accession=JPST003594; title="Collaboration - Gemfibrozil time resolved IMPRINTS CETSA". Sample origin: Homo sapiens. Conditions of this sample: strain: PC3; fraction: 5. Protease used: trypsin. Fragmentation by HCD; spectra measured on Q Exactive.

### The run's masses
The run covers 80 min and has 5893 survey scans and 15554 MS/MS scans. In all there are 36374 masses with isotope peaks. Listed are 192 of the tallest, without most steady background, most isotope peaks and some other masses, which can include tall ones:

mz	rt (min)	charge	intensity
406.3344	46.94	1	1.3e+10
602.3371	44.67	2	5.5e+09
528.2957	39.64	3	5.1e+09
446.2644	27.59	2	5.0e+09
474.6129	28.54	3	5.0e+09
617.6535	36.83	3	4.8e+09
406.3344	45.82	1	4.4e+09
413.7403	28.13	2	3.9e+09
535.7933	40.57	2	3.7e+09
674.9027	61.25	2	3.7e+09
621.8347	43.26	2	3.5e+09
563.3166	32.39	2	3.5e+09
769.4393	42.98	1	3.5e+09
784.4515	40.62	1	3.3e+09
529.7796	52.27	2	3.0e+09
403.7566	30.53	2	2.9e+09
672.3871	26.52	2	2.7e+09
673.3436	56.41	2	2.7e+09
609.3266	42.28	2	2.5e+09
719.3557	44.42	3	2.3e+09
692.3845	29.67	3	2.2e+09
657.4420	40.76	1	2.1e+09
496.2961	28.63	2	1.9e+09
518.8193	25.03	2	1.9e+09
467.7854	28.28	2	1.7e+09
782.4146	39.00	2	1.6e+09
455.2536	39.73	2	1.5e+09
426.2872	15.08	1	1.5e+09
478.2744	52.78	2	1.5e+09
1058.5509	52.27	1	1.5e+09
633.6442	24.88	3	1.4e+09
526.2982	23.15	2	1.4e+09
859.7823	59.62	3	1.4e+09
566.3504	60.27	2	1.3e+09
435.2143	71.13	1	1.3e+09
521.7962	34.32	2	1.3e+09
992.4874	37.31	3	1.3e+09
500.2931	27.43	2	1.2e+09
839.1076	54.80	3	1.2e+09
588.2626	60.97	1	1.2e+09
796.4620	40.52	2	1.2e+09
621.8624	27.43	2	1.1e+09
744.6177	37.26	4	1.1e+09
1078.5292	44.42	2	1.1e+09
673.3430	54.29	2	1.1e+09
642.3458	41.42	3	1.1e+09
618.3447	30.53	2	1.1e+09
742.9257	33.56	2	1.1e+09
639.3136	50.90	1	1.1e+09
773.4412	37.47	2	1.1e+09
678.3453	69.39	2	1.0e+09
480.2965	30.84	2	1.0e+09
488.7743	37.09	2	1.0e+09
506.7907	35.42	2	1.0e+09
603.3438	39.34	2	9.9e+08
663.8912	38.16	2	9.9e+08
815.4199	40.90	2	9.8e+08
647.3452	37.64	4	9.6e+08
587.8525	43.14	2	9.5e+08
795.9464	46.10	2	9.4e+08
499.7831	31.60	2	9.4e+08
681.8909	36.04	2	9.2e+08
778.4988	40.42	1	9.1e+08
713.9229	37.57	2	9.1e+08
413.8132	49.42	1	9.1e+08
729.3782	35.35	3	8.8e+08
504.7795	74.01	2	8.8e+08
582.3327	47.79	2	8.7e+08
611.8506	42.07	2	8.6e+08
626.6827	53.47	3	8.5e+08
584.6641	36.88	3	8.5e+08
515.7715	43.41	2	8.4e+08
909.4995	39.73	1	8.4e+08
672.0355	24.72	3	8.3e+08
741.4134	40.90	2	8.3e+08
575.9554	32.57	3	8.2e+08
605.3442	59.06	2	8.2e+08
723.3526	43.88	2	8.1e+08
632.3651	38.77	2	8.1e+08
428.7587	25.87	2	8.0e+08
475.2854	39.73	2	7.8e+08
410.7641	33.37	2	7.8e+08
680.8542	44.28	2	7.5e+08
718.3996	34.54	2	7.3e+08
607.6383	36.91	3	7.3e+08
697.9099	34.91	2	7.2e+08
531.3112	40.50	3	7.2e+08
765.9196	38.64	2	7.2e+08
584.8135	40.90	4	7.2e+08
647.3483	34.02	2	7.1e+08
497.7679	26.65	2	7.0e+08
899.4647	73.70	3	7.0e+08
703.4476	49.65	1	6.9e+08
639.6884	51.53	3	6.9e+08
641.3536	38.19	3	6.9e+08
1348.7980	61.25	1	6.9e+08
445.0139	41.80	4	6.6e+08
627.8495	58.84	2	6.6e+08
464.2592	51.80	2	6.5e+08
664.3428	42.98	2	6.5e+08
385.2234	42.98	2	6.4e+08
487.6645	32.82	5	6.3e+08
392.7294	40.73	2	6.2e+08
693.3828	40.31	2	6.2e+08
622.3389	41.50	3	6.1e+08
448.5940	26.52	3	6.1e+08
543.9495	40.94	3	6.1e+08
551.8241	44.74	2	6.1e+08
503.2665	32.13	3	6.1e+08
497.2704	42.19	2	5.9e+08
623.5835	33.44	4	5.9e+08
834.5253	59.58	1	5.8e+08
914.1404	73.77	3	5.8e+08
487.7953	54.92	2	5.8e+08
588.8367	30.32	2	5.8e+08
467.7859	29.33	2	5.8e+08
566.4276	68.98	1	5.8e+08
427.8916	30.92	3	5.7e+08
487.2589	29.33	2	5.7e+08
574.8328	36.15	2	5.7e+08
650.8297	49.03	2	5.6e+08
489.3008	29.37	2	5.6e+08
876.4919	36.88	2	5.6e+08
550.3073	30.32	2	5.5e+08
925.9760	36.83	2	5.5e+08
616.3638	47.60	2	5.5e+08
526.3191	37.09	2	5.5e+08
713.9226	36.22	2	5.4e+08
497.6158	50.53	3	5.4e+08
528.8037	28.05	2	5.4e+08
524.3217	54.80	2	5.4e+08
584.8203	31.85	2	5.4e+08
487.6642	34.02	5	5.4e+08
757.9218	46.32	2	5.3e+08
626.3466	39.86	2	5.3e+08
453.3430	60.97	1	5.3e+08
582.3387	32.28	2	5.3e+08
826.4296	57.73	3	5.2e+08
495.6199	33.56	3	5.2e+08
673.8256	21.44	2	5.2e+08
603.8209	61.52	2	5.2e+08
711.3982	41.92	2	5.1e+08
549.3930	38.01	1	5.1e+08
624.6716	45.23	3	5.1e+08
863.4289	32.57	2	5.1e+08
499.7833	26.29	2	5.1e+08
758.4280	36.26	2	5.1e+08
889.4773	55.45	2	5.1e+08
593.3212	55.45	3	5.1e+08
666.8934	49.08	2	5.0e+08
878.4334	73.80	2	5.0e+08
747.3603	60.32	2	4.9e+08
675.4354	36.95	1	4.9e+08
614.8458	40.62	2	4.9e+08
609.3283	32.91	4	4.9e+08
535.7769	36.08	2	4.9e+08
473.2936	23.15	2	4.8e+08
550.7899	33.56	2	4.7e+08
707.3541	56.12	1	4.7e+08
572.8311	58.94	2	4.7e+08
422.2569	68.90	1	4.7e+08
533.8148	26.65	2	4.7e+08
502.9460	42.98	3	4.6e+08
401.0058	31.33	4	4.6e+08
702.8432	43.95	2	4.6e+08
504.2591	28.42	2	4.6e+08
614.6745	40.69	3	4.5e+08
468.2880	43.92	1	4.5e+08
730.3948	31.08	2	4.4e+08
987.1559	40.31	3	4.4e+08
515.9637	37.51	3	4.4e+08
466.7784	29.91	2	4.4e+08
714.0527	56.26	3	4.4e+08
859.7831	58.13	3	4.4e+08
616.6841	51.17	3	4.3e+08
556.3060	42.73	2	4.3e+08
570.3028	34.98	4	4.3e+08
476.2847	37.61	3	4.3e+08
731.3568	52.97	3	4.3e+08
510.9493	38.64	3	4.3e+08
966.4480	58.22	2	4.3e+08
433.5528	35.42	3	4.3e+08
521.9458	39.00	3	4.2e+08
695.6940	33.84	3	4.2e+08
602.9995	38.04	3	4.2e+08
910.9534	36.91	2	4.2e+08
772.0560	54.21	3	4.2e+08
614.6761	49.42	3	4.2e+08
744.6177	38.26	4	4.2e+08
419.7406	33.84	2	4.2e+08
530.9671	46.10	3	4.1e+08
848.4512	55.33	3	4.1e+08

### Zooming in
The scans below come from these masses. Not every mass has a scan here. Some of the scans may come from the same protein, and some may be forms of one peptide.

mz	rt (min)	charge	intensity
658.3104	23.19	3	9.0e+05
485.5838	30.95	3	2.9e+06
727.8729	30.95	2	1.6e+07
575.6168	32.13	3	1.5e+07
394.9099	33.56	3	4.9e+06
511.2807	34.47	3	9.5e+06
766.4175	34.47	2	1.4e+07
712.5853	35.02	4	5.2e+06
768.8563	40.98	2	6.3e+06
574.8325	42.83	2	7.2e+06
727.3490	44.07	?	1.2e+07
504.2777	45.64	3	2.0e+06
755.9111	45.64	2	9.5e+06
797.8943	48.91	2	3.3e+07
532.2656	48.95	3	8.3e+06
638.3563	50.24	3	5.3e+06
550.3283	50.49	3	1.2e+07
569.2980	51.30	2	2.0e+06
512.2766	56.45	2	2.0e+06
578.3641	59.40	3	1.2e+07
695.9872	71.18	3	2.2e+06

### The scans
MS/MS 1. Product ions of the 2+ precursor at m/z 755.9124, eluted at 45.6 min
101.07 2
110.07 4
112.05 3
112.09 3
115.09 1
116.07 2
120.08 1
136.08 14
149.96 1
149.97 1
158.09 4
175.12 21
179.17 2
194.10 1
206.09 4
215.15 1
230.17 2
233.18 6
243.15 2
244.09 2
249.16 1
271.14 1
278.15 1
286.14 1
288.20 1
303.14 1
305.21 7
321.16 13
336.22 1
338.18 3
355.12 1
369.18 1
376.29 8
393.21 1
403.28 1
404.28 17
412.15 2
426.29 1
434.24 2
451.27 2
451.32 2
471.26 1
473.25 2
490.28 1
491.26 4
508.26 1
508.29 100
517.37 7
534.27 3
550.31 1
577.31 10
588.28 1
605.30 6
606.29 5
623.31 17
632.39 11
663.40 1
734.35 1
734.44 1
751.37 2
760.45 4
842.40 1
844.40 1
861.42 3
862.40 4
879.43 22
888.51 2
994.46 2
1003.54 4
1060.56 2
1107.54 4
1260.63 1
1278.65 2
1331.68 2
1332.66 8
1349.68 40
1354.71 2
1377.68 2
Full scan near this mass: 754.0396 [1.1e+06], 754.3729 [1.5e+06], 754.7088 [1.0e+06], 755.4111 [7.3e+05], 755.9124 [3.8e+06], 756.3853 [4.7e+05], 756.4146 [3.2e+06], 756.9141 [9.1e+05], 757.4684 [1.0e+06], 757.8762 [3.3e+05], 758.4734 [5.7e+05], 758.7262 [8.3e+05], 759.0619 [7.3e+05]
Possible sequences:
1. (tmtpro)-VIDQQN(deam)GLYR, almost certain
Fragment annotation: 101.07 Q immonium | 112.09 R-NH3 immonium | 136.08 Y immonium | 158.09 y1-NH3 | 175.12 y1 | 244.09 internal DQ | 286.14 internal N(deam)GL | 305.21 tag ion | 321.16 y2-NH3 | 338.18 y2 | 376.29 a1 | 404.28 b1 | 434.24 y3-NH3 | 451.27 y3 | 490.28 y4-H2O | 491.26 y4-NH3 | 508.29 y4 | 517.37 b2 | 606.29 y5-NH3 | 623.31 y5 | 632.39 b3 | 734.35 y6-NH3 | 751.37 y6 | 760.45 b4 | 862.40 y7-NH3 | 879.43 y7 | 888.51 b5 | 994.46 y8 | 1003.54 b6 | 1060.56 b7 | 1107.54 y9

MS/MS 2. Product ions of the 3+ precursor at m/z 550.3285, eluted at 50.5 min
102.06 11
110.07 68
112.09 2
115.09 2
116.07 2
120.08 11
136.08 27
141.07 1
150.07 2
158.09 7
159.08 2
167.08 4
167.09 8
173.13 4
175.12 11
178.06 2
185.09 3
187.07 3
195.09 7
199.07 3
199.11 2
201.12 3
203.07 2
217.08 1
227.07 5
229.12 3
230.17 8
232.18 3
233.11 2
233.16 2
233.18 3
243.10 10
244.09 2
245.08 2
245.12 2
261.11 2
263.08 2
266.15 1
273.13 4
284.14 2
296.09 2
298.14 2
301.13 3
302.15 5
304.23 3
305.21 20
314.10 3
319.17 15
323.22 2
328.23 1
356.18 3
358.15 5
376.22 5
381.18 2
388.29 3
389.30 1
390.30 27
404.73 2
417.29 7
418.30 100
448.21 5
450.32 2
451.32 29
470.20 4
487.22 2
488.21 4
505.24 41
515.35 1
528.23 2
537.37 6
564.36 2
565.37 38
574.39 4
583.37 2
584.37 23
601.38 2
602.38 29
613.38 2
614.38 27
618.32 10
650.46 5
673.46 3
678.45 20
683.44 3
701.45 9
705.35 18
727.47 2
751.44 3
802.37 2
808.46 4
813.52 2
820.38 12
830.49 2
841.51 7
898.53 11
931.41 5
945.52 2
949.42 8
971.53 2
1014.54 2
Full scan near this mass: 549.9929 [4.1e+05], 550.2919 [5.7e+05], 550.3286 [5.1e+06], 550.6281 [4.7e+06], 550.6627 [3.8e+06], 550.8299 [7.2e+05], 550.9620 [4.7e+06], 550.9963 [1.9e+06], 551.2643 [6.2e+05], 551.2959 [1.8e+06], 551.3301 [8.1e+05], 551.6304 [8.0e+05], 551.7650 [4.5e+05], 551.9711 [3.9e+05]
Possible sequences:
1. (tmtpro)-LFIYGHYK(tmtpro), almost certain
Fragment annotation: 110.07 H immonium | 120.08 F immonium | 136.08 Y immonium | 167.09 internal GH-CO | 195.09 internal GH | 273.13 internal HY-CO | 301.13 internal HY | 305.21 tag ion | 358.15 internal YGH | 376.22 y3^2+ | 390.30 a1 | 404.73 y4^2+ | 418.30 b1 | 451.32 y1 | 537.37 a2 | 565.37 b2 | 614.38 y2 | 650.46 a3 | 678.45 b3 | 751.44 y3 | 808.46 y4 | 813.52 a4 | 841.51 b4 | 898.53 b5 | 971.53 y5

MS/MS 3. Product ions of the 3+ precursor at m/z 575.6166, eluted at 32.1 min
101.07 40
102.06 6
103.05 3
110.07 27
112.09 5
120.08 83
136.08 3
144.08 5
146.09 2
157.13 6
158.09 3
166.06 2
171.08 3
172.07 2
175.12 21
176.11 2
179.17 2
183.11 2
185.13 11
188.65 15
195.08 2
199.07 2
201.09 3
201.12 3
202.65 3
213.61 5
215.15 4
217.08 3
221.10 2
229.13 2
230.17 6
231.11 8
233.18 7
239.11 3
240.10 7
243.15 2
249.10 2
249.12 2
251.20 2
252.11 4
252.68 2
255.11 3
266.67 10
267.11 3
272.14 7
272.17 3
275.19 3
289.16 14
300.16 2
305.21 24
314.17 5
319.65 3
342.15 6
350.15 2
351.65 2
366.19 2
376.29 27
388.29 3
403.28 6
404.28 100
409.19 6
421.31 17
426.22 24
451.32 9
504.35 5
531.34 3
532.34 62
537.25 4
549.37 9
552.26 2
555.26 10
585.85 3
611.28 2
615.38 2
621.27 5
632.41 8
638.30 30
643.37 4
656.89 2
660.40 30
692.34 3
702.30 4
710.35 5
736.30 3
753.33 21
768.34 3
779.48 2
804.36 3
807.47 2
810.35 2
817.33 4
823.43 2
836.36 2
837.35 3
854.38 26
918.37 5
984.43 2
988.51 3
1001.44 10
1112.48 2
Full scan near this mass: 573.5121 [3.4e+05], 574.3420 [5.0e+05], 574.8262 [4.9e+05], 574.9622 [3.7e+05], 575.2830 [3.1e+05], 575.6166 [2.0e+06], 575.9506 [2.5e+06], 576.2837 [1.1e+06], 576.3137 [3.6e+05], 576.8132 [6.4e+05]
Possible sequences:
1. (tmtpro)-VQQFTDM(ox)EHNR, almost certain
Fragment annotation: 101.07 Q immonium | 102.06 E immonium | 110.07 H immonium | 112.09 R-NH3 immonium | 120.08 F immonium | 158.09 y1-NH3 | 175.12 y1 | 199.07 internal TD-H2O | 213.61 y3^2+ | 217.08 internal TD | 231.11 internal FT-H2O | 239.11 internal EH-CO | 249.10 internal EH-H2O | 249.12 internal FT | 252.11 internal HN | 267.11 internal EH | 272.14 y2-NH3 | 289.16 y2 | 305.21 tag ion | 319.65 y5-CH4SO^2+ | 351.65 y5^2+ | 376.29 a1 | 404.28 b1 | 409.19 y3-NH3 | 426.22 y3 | 504.35 a2 | 532.34 b2 | 537.25 y4-H2O | 555.26 y4 | 632.41 a3 | 638.30 y5-CH4SO | 643.37 b3-NH3 | 660.40 b3 | 702.30 y5 | 753.33 y6-CH4SO | 779.48 a4 | 807.47 b4 | 817.33 y6 | 854.38 y7-CH4SO | 918.37 y7 | 1001.44 y8-CH4SO

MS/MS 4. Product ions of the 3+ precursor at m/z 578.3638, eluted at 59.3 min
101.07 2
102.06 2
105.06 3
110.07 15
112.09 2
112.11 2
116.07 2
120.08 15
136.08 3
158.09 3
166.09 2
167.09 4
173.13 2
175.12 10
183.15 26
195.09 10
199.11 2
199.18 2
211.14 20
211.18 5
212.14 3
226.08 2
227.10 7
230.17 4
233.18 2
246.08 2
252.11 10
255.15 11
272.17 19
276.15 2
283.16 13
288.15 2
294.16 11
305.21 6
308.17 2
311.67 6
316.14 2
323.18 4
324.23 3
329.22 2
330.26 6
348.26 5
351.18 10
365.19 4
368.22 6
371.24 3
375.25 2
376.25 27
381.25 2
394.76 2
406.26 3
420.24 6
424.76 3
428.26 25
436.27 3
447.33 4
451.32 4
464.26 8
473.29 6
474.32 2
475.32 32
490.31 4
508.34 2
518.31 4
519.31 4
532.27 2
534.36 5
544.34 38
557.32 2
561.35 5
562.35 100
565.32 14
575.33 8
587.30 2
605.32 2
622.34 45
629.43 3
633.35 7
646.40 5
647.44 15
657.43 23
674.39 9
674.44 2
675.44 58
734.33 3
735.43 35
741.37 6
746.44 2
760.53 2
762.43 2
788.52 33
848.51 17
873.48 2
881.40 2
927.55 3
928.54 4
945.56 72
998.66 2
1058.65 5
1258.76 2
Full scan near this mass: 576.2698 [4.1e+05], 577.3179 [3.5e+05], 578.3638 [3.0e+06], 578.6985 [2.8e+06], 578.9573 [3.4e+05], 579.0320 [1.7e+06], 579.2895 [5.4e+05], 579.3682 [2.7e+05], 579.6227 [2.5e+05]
Possible sequences:
1. (tmtpro)-AVSILPLLGHGVPR, almost certain
Fragment annotation: 110.07 H immonium | 112.09 R-NH3 immonium | 158.09 y1-NH3 | 167.09 internal GH-CO | 175.12 y1 | 183.15 internal LP-CO | 195.09 internal GH | 211.14 internal LP | 252.11 internal GHG | 255.15 y2-NH3 | 272.17 y2 | 283.16 y5^2+ | 294.16 internal HGV | 305.21 tag ion | 308.17 internal LGH | 311.67 y6^2+ | 324.23 internal ILP | 348.26 a1 | 351.18 internal GHGV | 365.19 internal LGHG | 368.22 y7^2+ | 371.24 y3 | 376.25 b1 | 381.25 internal PLLG | 424.76 y8^2+ | 428.26 y4 | 447.33 a2 | 473.29 y9^2+ | 475.32 b2 | 518.31 internal PLLGH | 534.36 a3 | 544.34 b3-H2O | 562.35 b3 | 565.32 y5 | 575.33 internal PLLGHG | 605.32 y6-NH3 | 622.34 y6 | 647.44 a4 | 657.43 b4-H2O | 675.44 b4 | 735.43 y7 | 760.53 a5 | 788.52 b5 | 848.51 y8 | 928.54 y9-NH3 | 945.56 y9 | 998.66 b7 | 1058.65 y10 | 1258.76 y12

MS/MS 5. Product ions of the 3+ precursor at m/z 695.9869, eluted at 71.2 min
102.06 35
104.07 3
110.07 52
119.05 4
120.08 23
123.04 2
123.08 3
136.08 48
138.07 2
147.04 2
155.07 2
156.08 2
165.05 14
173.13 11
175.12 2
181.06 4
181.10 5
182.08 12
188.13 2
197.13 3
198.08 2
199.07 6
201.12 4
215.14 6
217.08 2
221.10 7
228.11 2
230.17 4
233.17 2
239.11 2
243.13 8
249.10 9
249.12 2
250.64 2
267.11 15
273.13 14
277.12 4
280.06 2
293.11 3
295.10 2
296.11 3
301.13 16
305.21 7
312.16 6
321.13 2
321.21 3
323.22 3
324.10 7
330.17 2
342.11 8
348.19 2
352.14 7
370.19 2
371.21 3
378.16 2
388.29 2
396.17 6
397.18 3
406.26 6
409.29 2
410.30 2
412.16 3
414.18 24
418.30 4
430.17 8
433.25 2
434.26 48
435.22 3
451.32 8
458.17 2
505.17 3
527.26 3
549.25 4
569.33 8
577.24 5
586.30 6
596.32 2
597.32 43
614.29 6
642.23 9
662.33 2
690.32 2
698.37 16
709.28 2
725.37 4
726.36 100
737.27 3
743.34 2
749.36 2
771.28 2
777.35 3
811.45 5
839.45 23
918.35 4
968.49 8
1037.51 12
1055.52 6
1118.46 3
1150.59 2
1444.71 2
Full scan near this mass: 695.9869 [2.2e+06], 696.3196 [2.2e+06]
Possible sequences:
1. (tmtpro)-EYELESLFEHYC(cam)Y, almost certain
Fragment annotation: 102.06 E immonium | 110.07 H immonium | 120.08 F immonium | 136.08 Y immonium | 173.13 internal SL-CO | 182.08 y1 | 199.07 internal ES-H2O | 201.12 internal SL | 215.14 internal EL-CO | 217.08 internal ES | 239.11 internal EH-CO | 243.13 internal EL | 249.10 internal EH-H2O | 249.12 internal FE-CO | 267.11 internal EH | 273.13 internal HY-CO | 277.12 internal FE | 293.11 internal YE | 301.13 internal HY | 305.21 tag ion | 312.16 internal LES-H2O | 324.10 y2-H2O | 330.17 internal LES | 342.11 y2 | 348.19 internal SLF | 396.17 internal FEH-H2O | 406.26 a1 | 412.16 internal EHY-H2O | 414.18 internal FEH | 430.17 internal EHY | 434.26 b1 | 505.17 y3 | 527.26 internal LFEH | 569.33 a2 | 577.24 internal FEHY | 597.32 b2 | 642.23 y4 | 698.37 a3 | 726.36 b3 | 771.28 y5 | 811.45 a4 | 839.45 b4 | 918.35 y6 | 968.49 b5 | 1037.51 b6-H2O | 1055.52 b6 | 1118.46 y8 | 1150.59 b7-H2O | 1444.71 b9

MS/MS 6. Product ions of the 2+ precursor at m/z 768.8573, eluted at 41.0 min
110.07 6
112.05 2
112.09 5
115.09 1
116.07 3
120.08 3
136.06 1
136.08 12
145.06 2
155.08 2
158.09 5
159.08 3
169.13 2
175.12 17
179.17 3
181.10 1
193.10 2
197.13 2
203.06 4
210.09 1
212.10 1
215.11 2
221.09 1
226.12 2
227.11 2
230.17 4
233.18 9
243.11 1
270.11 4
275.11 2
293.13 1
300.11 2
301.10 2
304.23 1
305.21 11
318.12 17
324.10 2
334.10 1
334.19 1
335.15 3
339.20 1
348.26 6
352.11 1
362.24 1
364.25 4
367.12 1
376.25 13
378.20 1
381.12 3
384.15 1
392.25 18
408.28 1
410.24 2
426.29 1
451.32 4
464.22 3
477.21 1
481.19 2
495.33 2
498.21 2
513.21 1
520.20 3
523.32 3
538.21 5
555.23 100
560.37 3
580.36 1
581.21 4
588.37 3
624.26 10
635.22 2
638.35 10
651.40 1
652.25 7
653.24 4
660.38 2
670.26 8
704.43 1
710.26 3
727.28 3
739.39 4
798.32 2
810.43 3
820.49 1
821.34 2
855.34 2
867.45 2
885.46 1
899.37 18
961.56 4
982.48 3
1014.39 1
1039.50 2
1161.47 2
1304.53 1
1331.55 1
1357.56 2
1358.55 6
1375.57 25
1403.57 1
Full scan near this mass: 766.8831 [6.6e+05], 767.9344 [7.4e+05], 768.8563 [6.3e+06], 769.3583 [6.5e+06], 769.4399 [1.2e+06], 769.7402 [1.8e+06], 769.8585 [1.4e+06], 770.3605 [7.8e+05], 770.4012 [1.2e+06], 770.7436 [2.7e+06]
Possible sequences:
1. (tmtpro)-AFDTAGN(deam)GYC(cam)R, almost certain
Fragment annotation: 112.09 R-NH3 immonium | 120.08 F immonium | 136.08 Y immonium | 158.09 y1-NH3 | 175.12 y1 | 193.10 internal GY-CO | 221.09 internal GY | 305.21 tag ion | 318.12 y2-NH3 | 324.10 internal YC(cam) | 335.15 y2 | 348.26 a1 | 376.25 b1 | 381.12 internal GYC(cam) | 481.19 y3-NH3 | 495.33 a2 | 498.21 y3 | 523.32 b2 | 538.21 y4-NH3 | 555.23 y4 | 638.35 b3 | 653.24 y5-NH3 | 670.26 y5 | 710.26 y6-NH3 | 727.28 y6 | 739.39 b4 | 798.32 y7 | 810.43 b5 | 867.45 b6 | 899.37 y8 | 982.48 b7 | 1014.39 y9 | 1039.50 b8 | 1161.47 y10

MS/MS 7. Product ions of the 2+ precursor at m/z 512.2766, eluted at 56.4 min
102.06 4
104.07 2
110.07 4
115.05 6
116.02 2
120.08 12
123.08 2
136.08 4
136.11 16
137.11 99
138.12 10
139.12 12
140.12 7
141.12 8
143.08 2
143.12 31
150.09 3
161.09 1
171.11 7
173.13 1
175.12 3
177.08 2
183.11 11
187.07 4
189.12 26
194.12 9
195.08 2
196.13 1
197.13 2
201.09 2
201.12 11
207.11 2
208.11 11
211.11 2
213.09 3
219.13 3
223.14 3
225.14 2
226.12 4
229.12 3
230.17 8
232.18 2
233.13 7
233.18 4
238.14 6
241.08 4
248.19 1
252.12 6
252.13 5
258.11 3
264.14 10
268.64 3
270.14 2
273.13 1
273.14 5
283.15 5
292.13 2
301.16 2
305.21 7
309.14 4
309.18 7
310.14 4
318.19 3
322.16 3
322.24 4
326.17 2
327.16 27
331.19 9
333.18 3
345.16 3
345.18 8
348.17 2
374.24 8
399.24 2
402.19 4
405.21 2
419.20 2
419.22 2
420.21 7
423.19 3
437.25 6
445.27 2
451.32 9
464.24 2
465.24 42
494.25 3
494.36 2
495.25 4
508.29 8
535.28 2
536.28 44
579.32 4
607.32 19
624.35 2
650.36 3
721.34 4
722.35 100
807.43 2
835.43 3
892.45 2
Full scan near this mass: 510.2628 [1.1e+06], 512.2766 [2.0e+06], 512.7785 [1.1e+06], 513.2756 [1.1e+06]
Possible sequences:
1. (tmtpro)-C(cam)AADLGL, highly likely
Fragment annotation: 171.11 y2-H2O | 189.12 y2 | 258.11 internal AAD | 305.21 tag ion | 437.25 a1 | 465.24 b1 | 508.29 a2 | 536.28 b2 | 579.32 a3 | 607.32 b3 | 722.35 b4 | 807.43 a5 | 835.43 b5 | 892.45 b6

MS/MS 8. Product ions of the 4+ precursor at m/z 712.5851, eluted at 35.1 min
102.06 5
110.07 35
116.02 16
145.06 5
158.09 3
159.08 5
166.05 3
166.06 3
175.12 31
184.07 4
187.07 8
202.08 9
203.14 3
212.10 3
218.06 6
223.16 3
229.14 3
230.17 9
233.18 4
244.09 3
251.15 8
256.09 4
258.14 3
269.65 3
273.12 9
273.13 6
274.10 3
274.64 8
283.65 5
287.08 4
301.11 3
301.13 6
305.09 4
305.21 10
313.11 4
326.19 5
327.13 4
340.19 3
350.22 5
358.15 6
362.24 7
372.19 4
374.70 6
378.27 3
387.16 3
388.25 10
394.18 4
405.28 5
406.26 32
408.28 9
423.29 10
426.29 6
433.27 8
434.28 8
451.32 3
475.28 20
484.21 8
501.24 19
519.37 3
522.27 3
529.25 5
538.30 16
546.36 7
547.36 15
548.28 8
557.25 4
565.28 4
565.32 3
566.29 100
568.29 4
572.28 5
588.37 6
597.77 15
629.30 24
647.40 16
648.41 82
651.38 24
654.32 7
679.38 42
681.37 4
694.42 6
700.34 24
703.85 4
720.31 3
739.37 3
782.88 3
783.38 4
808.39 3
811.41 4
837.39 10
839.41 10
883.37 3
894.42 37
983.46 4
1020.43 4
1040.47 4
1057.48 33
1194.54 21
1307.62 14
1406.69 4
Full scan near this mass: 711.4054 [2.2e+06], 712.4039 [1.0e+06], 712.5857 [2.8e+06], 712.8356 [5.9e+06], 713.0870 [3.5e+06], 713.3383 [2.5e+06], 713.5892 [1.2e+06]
Possible sequences:
1. (tmtpro)-TC(cam)IC(cam)GSGENSAVLHYGHAGAPNDR, almost certain
Fragment annotation: 102.06 E immonium | 110.07 H immonium | 145.06 internal GS | 158.09 y1-NH3 | 159.08 internal SA | 175.12 y1 | 184.07 internal NS-H2O | 187.07 internal GE | 202.08 internal NS | 212.10 internal PN | 218.06 internal C(cam)G | 223.16 internal LH-CO | 244.09 internal EN | 251.15 internal LH | 256.09 internal SGE-H2O | 258.14 internal SAV | 273.12 y2-NH3 | 273.13 internal HY-CO | 274.10 internal SGE | 287.08 internal C(cam)GS-H2O | 301.11 internal GEN | 301.13 internal HY | 305.09 internal C(cam)GS | 305.21 tag ion | 327.13 internal PND | 350.22 internal VLH | 358.15 internal HYG | 372.19 internal NSAV | 378.27 a1 | 387.16 y3-NH3 | 406.26 b1 | 484.21 y4-NH3 | 501.24 y4 | 529.25 y10^2+ | 538.30 a2 | 548.28 b2-H2O | 566.29 b2 | 572.28 y5 | 597.77 y11^2+ | 629.30 y6 | 651.38 a3 | 654.32 y12^2+ | 679.38 b3 | 700.34 y7 | 703.85 y13^2+ | 739.37 y14^2+ | 782.88 y15^2+ | 783.38 y15^2+ M+1 | 811.41 a4 | 837.39 y8 | 839.41 b4 | 894.42 y9 | 983.46 b6 | 1057.48 y10 | 1194.54 y11 | 1307.62 y12 | 1406.69 y13

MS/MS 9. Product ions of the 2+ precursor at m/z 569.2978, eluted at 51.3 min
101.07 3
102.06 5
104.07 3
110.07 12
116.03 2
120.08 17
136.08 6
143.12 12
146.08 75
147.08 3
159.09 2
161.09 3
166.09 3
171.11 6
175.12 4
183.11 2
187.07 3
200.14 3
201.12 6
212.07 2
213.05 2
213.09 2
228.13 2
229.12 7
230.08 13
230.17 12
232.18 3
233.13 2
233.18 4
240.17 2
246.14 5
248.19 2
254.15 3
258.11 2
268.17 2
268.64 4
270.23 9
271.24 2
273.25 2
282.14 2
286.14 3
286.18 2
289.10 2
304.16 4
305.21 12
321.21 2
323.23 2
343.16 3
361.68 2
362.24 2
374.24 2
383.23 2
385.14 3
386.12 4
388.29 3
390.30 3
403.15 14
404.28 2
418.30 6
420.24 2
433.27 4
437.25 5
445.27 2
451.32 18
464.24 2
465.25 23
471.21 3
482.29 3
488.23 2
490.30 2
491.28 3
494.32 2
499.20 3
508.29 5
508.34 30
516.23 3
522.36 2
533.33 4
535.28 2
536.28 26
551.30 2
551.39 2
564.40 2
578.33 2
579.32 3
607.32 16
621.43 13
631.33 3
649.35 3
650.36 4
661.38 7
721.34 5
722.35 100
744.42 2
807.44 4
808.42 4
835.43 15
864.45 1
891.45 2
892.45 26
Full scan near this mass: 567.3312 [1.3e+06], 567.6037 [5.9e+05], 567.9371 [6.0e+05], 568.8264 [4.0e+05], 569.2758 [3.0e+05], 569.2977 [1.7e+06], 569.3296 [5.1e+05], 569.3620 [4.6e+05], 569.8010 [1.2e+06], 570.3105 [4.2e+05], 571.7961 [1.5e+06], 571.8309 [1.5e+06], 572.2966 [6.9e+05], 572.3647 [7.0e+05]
Against scan 7, this peptide measures about 114.04 Da heavier. Recurring here: that scan's b1, b2, b3, b4, b5 and b6.
Possible sequences:
1. (tmtpro)-C(cam)AADLGLN, almost certain
Fragment annotation: 116.03 y1-NH3 | 228.13 y2-H2O | 229.12 y2-NH3 | 246.14 y2 | 258.11 internal AAD | 286.14 y3-NH3 | 305.21 tag ion | 437.25 a1 | 465.25 b1 | 508.29 a2 | 536.28 b2 | 579.32 a3 | 607.32 b3 | 722.35 b4 | 807.44 a5 | 835.43 b5 | 864.45 a6 | 892.45 b6

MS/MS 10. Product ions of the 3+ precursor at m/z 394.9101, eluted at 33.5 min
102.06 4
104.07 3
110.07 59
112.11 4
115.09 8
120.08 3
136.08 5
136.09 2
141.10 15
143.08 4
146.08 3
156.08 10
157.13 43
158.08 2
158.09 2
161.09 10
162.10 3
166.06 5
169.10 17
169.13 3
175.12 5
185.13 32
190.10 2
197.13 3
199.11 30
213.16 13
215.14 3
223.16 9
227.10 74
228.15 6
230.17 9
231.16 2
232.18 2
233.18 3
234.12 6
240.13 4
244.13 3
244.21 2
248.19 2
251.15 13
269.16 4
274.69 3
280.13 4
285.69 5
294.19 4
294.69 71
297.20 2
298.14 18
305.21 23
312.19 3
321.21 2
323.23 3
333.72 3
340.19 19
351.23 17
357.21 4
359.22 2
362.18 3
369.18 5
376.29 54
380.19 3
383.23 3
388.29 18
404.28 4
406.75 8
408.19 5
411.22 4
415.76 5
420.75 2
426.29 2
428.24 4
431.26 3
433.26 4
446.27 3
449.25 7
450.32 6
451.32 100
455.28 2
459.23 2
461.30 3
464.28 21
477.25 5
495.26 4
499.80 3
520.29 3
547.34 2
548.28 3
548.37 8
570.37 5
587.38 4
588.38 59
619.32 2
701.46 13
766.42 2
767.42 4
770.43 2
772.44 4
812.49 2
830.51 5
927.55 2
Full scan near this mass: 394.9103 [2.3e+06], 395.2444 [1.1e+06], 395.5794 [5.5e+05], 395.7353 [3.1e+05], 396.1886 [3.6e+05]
Possible sequences:
1. IAAPELHK(tmtpro), almost certain
Fragment annotation: 102.06 E immonium | 110.07 H immonium | 115.09 internal AA-CO | 141.10 internal AP-CO | 143.08 internal AA | 157.13 a2 | 169.10 internal AP | 185.13 b2 | 199.11 internal PE-CO | 223.16 internal LH-CO | 227.10 internal PE | 240.13 internal AAP | 251.15 internal LH | 280.13 internal APE-H2O | 294.69 y2^2+ | 298.14 internal APE | 305.21 tag ion | 340.19 internal PEL | 351.23 y3^2+ | 357.21 y7^3+ | 362.18 internal ELH-H2O | 369.18 internal AAPE | 380.19 internal ELH | 406.75 y4-H2O^2+ | 411.22 internal APEL | 415.76 y4^2+ | 451.32 y1 | 455.28 y5-H2O^2+ | 464.28 y5^2+ | 477.25 internal PELH | 499.80 y6^2+ | 570.37 y2-H2O | 588.38 y2 | 701.46 y3 | 812.49 y4-H2O | 830.51 y4 | 927.55 y5

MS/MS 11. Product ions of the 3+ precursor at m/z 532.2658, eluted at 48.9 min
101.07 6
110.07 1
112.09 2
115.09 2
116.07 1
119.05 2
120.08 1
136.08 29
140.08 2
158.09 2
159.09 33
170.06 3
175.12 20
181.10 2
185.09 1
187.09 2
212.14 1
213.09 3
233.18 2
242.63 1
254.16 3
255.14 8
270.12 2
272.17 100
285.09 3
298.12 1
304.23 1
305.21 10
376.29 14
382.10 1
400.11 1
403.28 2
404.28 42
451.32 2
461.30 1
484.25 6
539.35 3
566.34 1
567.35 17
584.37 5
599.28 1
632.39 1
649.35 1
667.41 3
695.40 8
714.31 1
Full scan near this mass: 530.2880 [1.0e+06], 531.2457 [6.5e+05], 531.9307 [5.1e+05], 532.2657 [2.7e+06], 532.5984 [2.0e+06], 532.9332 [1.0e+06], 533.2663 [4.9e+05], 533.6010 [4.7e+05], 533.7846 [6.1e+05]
Possible sequences:
1. (tmtpro)-VYQWDDPDPR, almost certain
Fragment annotation: 101.07 Q immonium | 112.09 R-NH3 immonium | 136.08 Y immonium | 158.09 y1-NH3 | 159.09 W immonium | 175.12 y1 | 185.09 internal DP-CO | 213.09 internal DP | 242.63 y4^2+ | 254.16 y2-H2O | 255.14 y2-NH3 | 272.17 y2 | 305.21 tag ion | 376.29 a1 | 404.28 b1 | 484.25 y4 | 539.35 a2 | 567.35 b2 | 599.28 y5 | 667.41 a3 | 695.40 b3 | 714.31 y6

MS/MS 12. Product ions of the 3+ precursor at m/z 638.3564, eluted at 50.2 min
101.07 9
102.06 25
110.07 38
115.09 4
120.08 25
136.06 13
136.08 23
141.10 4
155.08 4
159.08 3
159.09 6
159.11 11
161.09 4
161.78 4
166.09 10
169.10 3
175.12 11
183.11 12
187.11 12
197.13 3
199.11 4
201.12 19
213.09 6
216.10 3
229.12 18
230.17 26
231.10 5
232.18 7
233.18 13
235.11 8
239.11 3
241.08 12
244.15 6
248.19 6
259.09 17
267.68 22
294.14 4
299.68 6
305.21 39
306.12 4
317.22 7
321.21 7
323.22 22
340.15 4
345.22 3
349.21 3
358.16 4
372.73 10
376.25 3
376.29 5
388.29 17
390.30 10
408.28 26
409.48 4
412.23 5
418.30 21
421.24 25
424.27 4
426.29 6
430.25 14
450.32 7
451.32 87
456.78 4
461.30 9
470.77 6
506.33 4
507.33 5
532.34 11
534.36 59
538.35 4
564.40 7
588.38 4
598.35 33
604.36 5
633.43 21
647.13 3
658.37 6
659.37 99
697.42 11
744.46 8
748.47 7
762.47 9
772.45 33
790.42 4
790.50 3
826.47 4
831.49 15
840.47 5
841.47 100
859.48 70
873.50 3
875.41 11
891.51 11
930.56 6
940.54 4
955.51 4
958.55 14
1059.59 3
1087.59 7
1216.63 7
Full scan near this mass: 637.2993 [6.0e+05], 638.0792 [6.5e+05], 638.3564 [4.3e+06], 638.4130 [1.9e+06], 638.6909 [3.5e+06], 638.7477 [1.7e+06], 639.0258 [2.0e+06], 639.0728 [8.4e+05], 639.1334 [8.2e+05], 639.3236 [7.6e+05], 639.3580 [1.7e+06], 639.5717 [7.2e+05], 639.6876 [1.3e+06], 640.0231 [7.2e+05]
Possible sequences:
1. (tmtpro)-ISSEAHREVM(ox)K(tmtpro) selected as M+2, highly likely
Fragment annotation: 102.06 E immonium | 110.07 H immonium | 267.68 y2-CH4SO^2+ | 299.68 y2^2+ | 305.21 tag ion | 317.22 y3-CH4SO^2+ | 349.21 y3^2+ | 390.30 a1 | 418.30 b1 | 451.32 y1 | 534.36 y2-CH4SO | 598.35 y2 | 633.43 y3-CH4SO | 697.42 y3 | 826.47 y4

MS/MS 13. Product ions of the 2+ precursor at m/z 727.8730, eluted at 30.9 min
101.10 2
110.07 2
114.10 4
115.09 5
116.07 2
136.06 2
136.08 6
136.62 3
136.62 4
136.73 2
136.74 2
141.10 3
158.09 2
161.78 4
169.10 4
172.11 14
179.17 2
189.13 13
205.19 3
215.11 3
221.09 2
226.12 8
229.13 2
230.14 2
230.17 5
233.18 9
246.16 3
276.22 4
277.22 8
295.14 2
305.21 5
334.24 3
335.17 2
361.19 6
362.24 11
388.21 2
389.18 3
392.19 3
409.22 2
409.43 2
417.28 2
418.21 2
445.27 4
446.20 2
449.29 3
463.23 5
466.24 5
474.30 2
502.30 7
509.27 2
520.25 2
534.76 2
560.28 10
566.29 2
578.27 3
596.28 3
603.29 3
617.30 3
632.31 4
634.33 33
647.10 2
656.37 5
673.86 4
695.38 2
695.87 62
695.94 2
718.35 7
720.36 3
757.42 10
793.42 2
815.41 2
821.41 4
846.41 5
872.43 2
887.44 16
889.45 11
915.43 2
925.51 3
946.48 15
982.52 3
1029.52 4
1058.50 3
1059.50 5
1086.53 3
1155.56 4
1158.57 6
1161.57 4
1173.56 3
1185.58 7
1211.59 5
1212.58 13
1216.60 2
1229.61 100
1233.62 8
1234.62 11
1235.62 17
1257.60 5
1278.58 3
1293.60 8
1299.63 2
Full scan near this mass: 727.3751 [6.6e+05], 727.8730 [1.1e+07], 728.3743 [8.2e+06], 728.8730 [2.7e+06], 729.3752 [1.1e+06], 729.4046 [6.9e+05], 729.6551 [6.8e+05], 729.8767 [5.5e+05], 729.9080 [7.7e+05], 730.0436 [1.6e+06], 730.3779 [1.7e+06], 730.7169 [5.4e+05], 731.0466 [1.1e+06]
Possible sequences:
1. (tmtpro)-GM(ox)GPGTPAGYGR(me), highly likely
Fragment annotation: 136.08 Y immonium | 172.11 y1-NH3 | 189.13 y1 | 226.12 internal PAG | 229.13 y2-NH3 | 246.16 y2 | 305.21 tag ion | 334.24 a1 | 362.24 b1 | 389.18 internal PAGY | 392.19 y3-NH3 | 409.22 y3 | 445.27 b2-CH4SO | 446.20 internal PAGYG | 466.24 y4 | 502.30 b3-CH4SO | 509.27 b2 | 520.25 y5-NH3 | 566.29 b3 | 617.30 y6-NH3 | 634.33 y6 | 656.37 b5-CH4SO | 695.87 precursor-CH4SO^2+ | 718.35 y7-NH3 | 757.42 b6-CH4SO | 793.42 a6 | 821.41 b6 | 872.43 y9-NH3 | 889.45 y9 | 925.51 b8-CH4SO | 946.48 y10 | 982.52 b9-CH4SO | 1029.52 y11-CH4SO

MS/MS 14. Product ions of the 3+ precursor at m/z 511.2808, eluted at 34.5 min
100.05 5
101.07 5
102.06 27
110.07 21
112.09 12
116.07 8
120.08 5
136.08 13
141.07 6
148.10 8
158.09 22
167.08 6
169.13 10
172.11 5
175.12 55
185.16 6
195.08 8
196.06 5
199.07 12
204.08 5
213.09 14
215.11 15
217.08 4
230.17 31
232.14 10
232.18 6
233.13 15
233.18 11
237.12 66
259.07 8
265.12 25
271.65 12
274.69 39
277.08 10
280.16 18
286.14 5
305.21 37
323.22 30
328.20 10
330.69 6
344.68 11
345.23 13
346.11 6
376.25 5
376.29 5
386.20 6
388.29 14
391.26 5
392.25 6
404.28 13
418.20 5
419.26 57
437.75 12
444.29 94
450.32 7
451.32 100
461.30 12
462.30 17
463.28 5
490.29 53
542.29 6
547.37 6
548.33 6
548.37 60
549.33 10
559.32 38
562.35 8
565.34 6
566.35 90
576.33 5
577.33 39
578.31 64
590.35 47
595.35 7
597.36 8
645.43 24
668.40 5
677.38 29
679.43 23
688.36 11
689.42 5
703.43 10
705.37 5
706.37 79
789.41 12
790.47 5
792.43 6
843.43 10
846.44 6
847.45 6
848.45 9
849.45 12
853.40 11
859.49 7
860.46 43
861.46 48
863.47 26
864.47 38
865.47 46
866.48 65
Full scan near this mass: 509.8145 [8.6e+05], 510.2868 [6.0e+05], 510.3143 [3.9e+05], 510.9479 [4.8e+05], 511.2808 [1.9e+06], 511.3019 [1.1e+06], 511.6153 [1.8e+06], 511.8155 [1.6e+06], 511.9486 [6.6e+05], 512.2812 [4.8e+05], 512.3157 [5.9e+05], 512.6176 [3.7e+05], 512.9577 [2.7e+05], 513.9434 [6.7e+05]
Possible sequences:
1. (tmtpro)-NASEM(ox)IDK(tmtpro), almost certain
Fragment annotation: 102.06 E immonium | 305.21 tag ion | 391.26 a1 | 419.26 b1 | 451.32 y1 | 462.30 a2 | 490.29 b2 | 548.33 y2-H2O | 549.33 a3 | 559.32 b3-H2O | 566.35 y2 | 577.33 b3 | 679.43 y3 | 688.36 b4-H2O | 706.37 b4 | 789.41 b5-CH4SO | 853.40 b5

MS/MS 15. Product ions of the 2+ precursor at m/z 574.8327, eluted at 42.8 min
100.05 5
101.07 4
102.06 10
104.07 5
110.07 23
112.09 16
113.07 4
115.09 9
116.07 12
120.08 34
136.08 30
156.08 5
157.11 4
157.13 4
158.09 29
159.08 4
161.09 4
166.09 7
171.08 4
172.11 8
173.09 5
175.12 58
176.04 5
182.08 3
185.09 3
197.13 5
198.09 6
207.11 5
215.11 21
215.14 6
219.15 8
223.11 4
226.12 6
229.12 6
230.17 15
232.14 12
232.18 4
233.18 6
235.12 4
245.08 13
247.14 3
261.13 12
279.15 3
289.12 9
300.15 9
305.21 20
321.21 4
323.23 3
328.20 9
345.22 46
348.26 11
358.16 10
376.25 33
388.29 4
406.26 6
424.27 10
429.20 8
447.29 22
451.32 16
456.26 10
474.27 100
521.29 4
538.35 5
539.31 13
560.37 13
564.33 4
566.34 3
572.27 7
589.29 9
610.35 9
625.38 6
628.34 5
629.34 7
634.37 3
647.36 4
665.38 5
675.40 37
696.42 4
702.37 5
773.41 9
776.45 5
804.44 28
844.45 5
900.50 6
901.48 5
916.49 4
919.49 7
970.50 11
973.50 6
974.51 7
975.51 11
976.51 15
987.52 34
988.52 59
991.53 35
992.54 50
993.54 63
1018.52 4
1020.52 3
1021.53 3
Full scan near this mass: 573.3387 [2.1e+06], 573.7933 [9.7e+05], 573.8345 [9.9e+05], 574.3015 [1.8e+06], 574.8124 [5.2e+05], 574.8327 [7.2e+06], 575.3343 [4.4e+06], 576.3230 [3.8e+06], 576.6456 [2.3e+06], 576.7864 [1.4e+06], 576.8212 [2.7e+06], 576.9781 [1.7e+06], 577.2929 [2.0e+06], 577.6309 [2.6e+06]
Possible sequences:
1. (tmtpro)-AALDELGR, almost certain
Fragment annotation: 102.06 E immonium | 112.09 R-NH3 immonium | 157.11 y1-H2O | 158.09 y1-NH3 | 175.12 y1 | 215.11 y2-NH3 | 232.14 y2 | 300.15 internal ALD | 305.21 tag ion | 328.20 y3-NH3 | 345.22 y3 | 348.26 a1 | 358.16 internal LDE | 376.25 b1 | 429.20 internal ALDE | 447.29 b2 | 456.26 y4-H2O | 474.27 y4 | 560.37 b3 | 572.27 y5-NH3 | 589.29 y5 | 675.40 b4 | 702.37 y6 | 773.41 y7 | 776.45 a5 | 804.44 b5

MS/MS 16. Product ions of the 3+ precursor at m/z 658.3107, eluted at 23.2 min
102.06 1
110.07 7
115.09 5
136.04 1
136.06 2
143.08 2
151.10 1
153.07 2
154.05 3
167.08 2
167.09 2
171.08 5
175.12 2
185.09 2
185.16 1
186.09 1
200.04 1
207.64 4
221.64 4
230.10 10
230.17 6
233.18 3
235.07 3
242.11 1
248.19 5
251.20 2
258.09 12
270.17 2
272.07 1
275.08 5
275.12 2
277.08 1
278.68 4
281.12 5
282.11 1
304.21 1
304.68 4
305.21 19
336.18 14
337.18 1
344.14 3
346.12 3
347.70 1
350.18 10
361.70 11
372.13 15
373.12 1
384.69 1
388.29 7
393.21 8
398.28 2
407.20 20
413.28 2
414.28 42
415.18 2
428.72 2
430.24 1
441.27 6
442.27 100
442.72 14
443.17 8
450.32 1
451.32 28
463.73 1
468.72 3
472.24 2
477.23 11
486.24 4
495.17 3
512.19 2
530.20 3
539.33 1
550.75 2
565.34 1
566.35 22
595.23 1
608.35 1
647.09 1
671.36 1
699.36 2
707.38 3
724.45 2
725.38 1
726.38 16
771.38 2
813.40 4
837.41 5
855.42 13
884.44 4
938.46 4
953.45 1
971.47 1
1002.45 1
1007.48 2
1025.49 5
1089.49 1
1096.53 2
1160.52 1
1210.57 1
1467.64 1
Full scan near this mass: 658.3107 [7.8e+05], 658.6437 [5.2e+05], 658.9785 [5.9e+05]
Possible sequences:
1. (tmtpro)-HPC(cam)NASM(ox)EC(cam)DK(tmtpro), almost certain
Fragment annotation: 102.06 E immonium | 110.07 H immonium | 186.09 internal NA | 221.64 b1^2+ | 230.10 internal PC(cam)-CO | 235.07 internal SM(ox) | 258.09 internal PC(cam) | 270.17 b2^2+ | 275.08 internal C(cam)N | 277.08 internal M(ox)E | 305.21 tag ion | 346.12 internal C(cam)NA | 350.18 b3^2+ | 372.13 internal PC(cam)N | 407.20 b4^2+ | 414.28 a1 | 442.27 b1 | 442.72 b5^2+ | 443.17 internal PC(cam)NA | 451.32 y1 | 477.23 b6-H2O^2+ | 486.24 b6^2+ | 530.20 internal PC(cam)NAS | 539.33 b2 | 550.75 b7-H2O^2+ | 566.35 y2 | 671.36 a3 | 699.36 b3 | 726.38 y3 | 813.40 b4 | 837.41 y4-H2O | 855.42 y4 | 884.44 b5 | 938.46 y5-CH4SO | 953.45 b6-H2O | 971.47 b6 | 1002.45 y5 | 1025.49 y6-CH4SO | 1089.49 y6 | 1096.53 y7-CH4SO | 1160.52 y7 | 1210.57 y8-CH4SO | 1467.64 y10-CH4SO

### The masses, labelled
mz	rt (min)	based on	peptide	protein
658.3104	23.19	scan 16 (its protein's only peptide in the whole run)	(tmtpro)-HPC(cam)NASM(ox)EC(cam)DK(tmtpro)	ZNF330 (rests on one peptide)
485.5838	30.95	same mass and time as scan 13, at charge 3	(tmtpro)-GM(ox)GPGTPAGYGR(me)	SFPQ
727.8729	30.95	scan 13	(tmtpro)-GM(ox)GPGTPAGYGR(me)	SFPQ
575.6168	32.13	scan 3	(tmtpro)-VQQFTDM(ox)EHNR	FASN
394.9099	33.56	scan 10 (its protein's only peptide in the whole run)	IAAPELHK(tmtpro)	PRCC (rests on one peptide)
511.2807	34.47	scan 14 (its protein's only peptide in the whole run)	(tmtpro)-NASEM(ox)IDK(tmtpro)	ATP5F1C (rests on one peptide)
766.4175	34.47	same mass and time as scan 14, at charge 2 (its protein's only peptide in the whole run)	(tmtpro)-NASEM(ox)IDK(tmtpro)	ATP5F1C (rests on one peptide)
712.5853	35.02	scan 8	(tmtpro)-TC(cam)IC(cam)GSGENSAVLHYGHAGAPNDR	PEPD
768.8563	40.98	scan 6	(tmtpro)-AFDTAGN(deam)GYC(cam)R	FASN
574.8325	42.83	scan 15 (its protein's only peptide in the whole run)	(tmtpro)-AALDELGR	VMAC (rests on one peptide)
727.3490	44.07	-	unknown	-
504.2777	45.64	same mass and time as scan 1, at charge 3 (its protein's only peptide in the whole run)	(tmtpro)-VIDQQN(deam)GLYR	RPA1 (rests on one peptide)
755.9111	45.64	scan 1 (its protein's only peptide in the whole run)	(tmtpro)-VIDQQN(deam)GLYR	RPA1 (rests on one peptide)
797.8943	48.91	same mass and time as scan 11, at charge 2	(tmtpro)-VYQWDDPDPR	FASN
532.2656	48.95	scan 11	(tmtpro)-VYQWDDPDPR	FASN
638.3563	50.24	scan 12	(tmtpro)-ISSEAHREVM(ox)K(tmtpro) selected as M+2	PEPD
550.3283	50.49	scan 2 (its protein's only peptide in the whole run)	(tmtpro)-LFIYGHYK(tmtpro)	DBI (rests on one peptide)
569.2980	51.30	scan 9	(tmtpro)-C(cam)AADLGLN	HINT1
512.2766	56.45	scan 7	(tmtpro)-C(cam)AADLGL	HINT1
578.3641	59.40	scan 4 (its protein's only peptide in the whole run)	(tmtpro)-AVSILPLLGHGVPR	WBP11 (rests on one peptide)
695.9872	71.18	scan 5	(tmtpro)-EYELESLFEHYC(cam)Y	PEPD

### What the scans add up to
- Scans 3, 6 and 11: 3 peptides of Fatty acid synthase (FASN, P49327). These scans cover residues 214-224, 958-967 and 2372-2382 of its 2511 residues.
- Scans 5, 8 and 12: 3 peptides of Xaa-Pro dipeptidase (PEPD, P12955). These scans cover residues 201-211, 219-231 and 242-265 of its 493 residues.
- Scans 7 and 9: 2 peptides of Adenosine 5'-monophosphoramidase HINT1 (HINT1, P49773). These scans cover residues 84-91 of its 126 residues.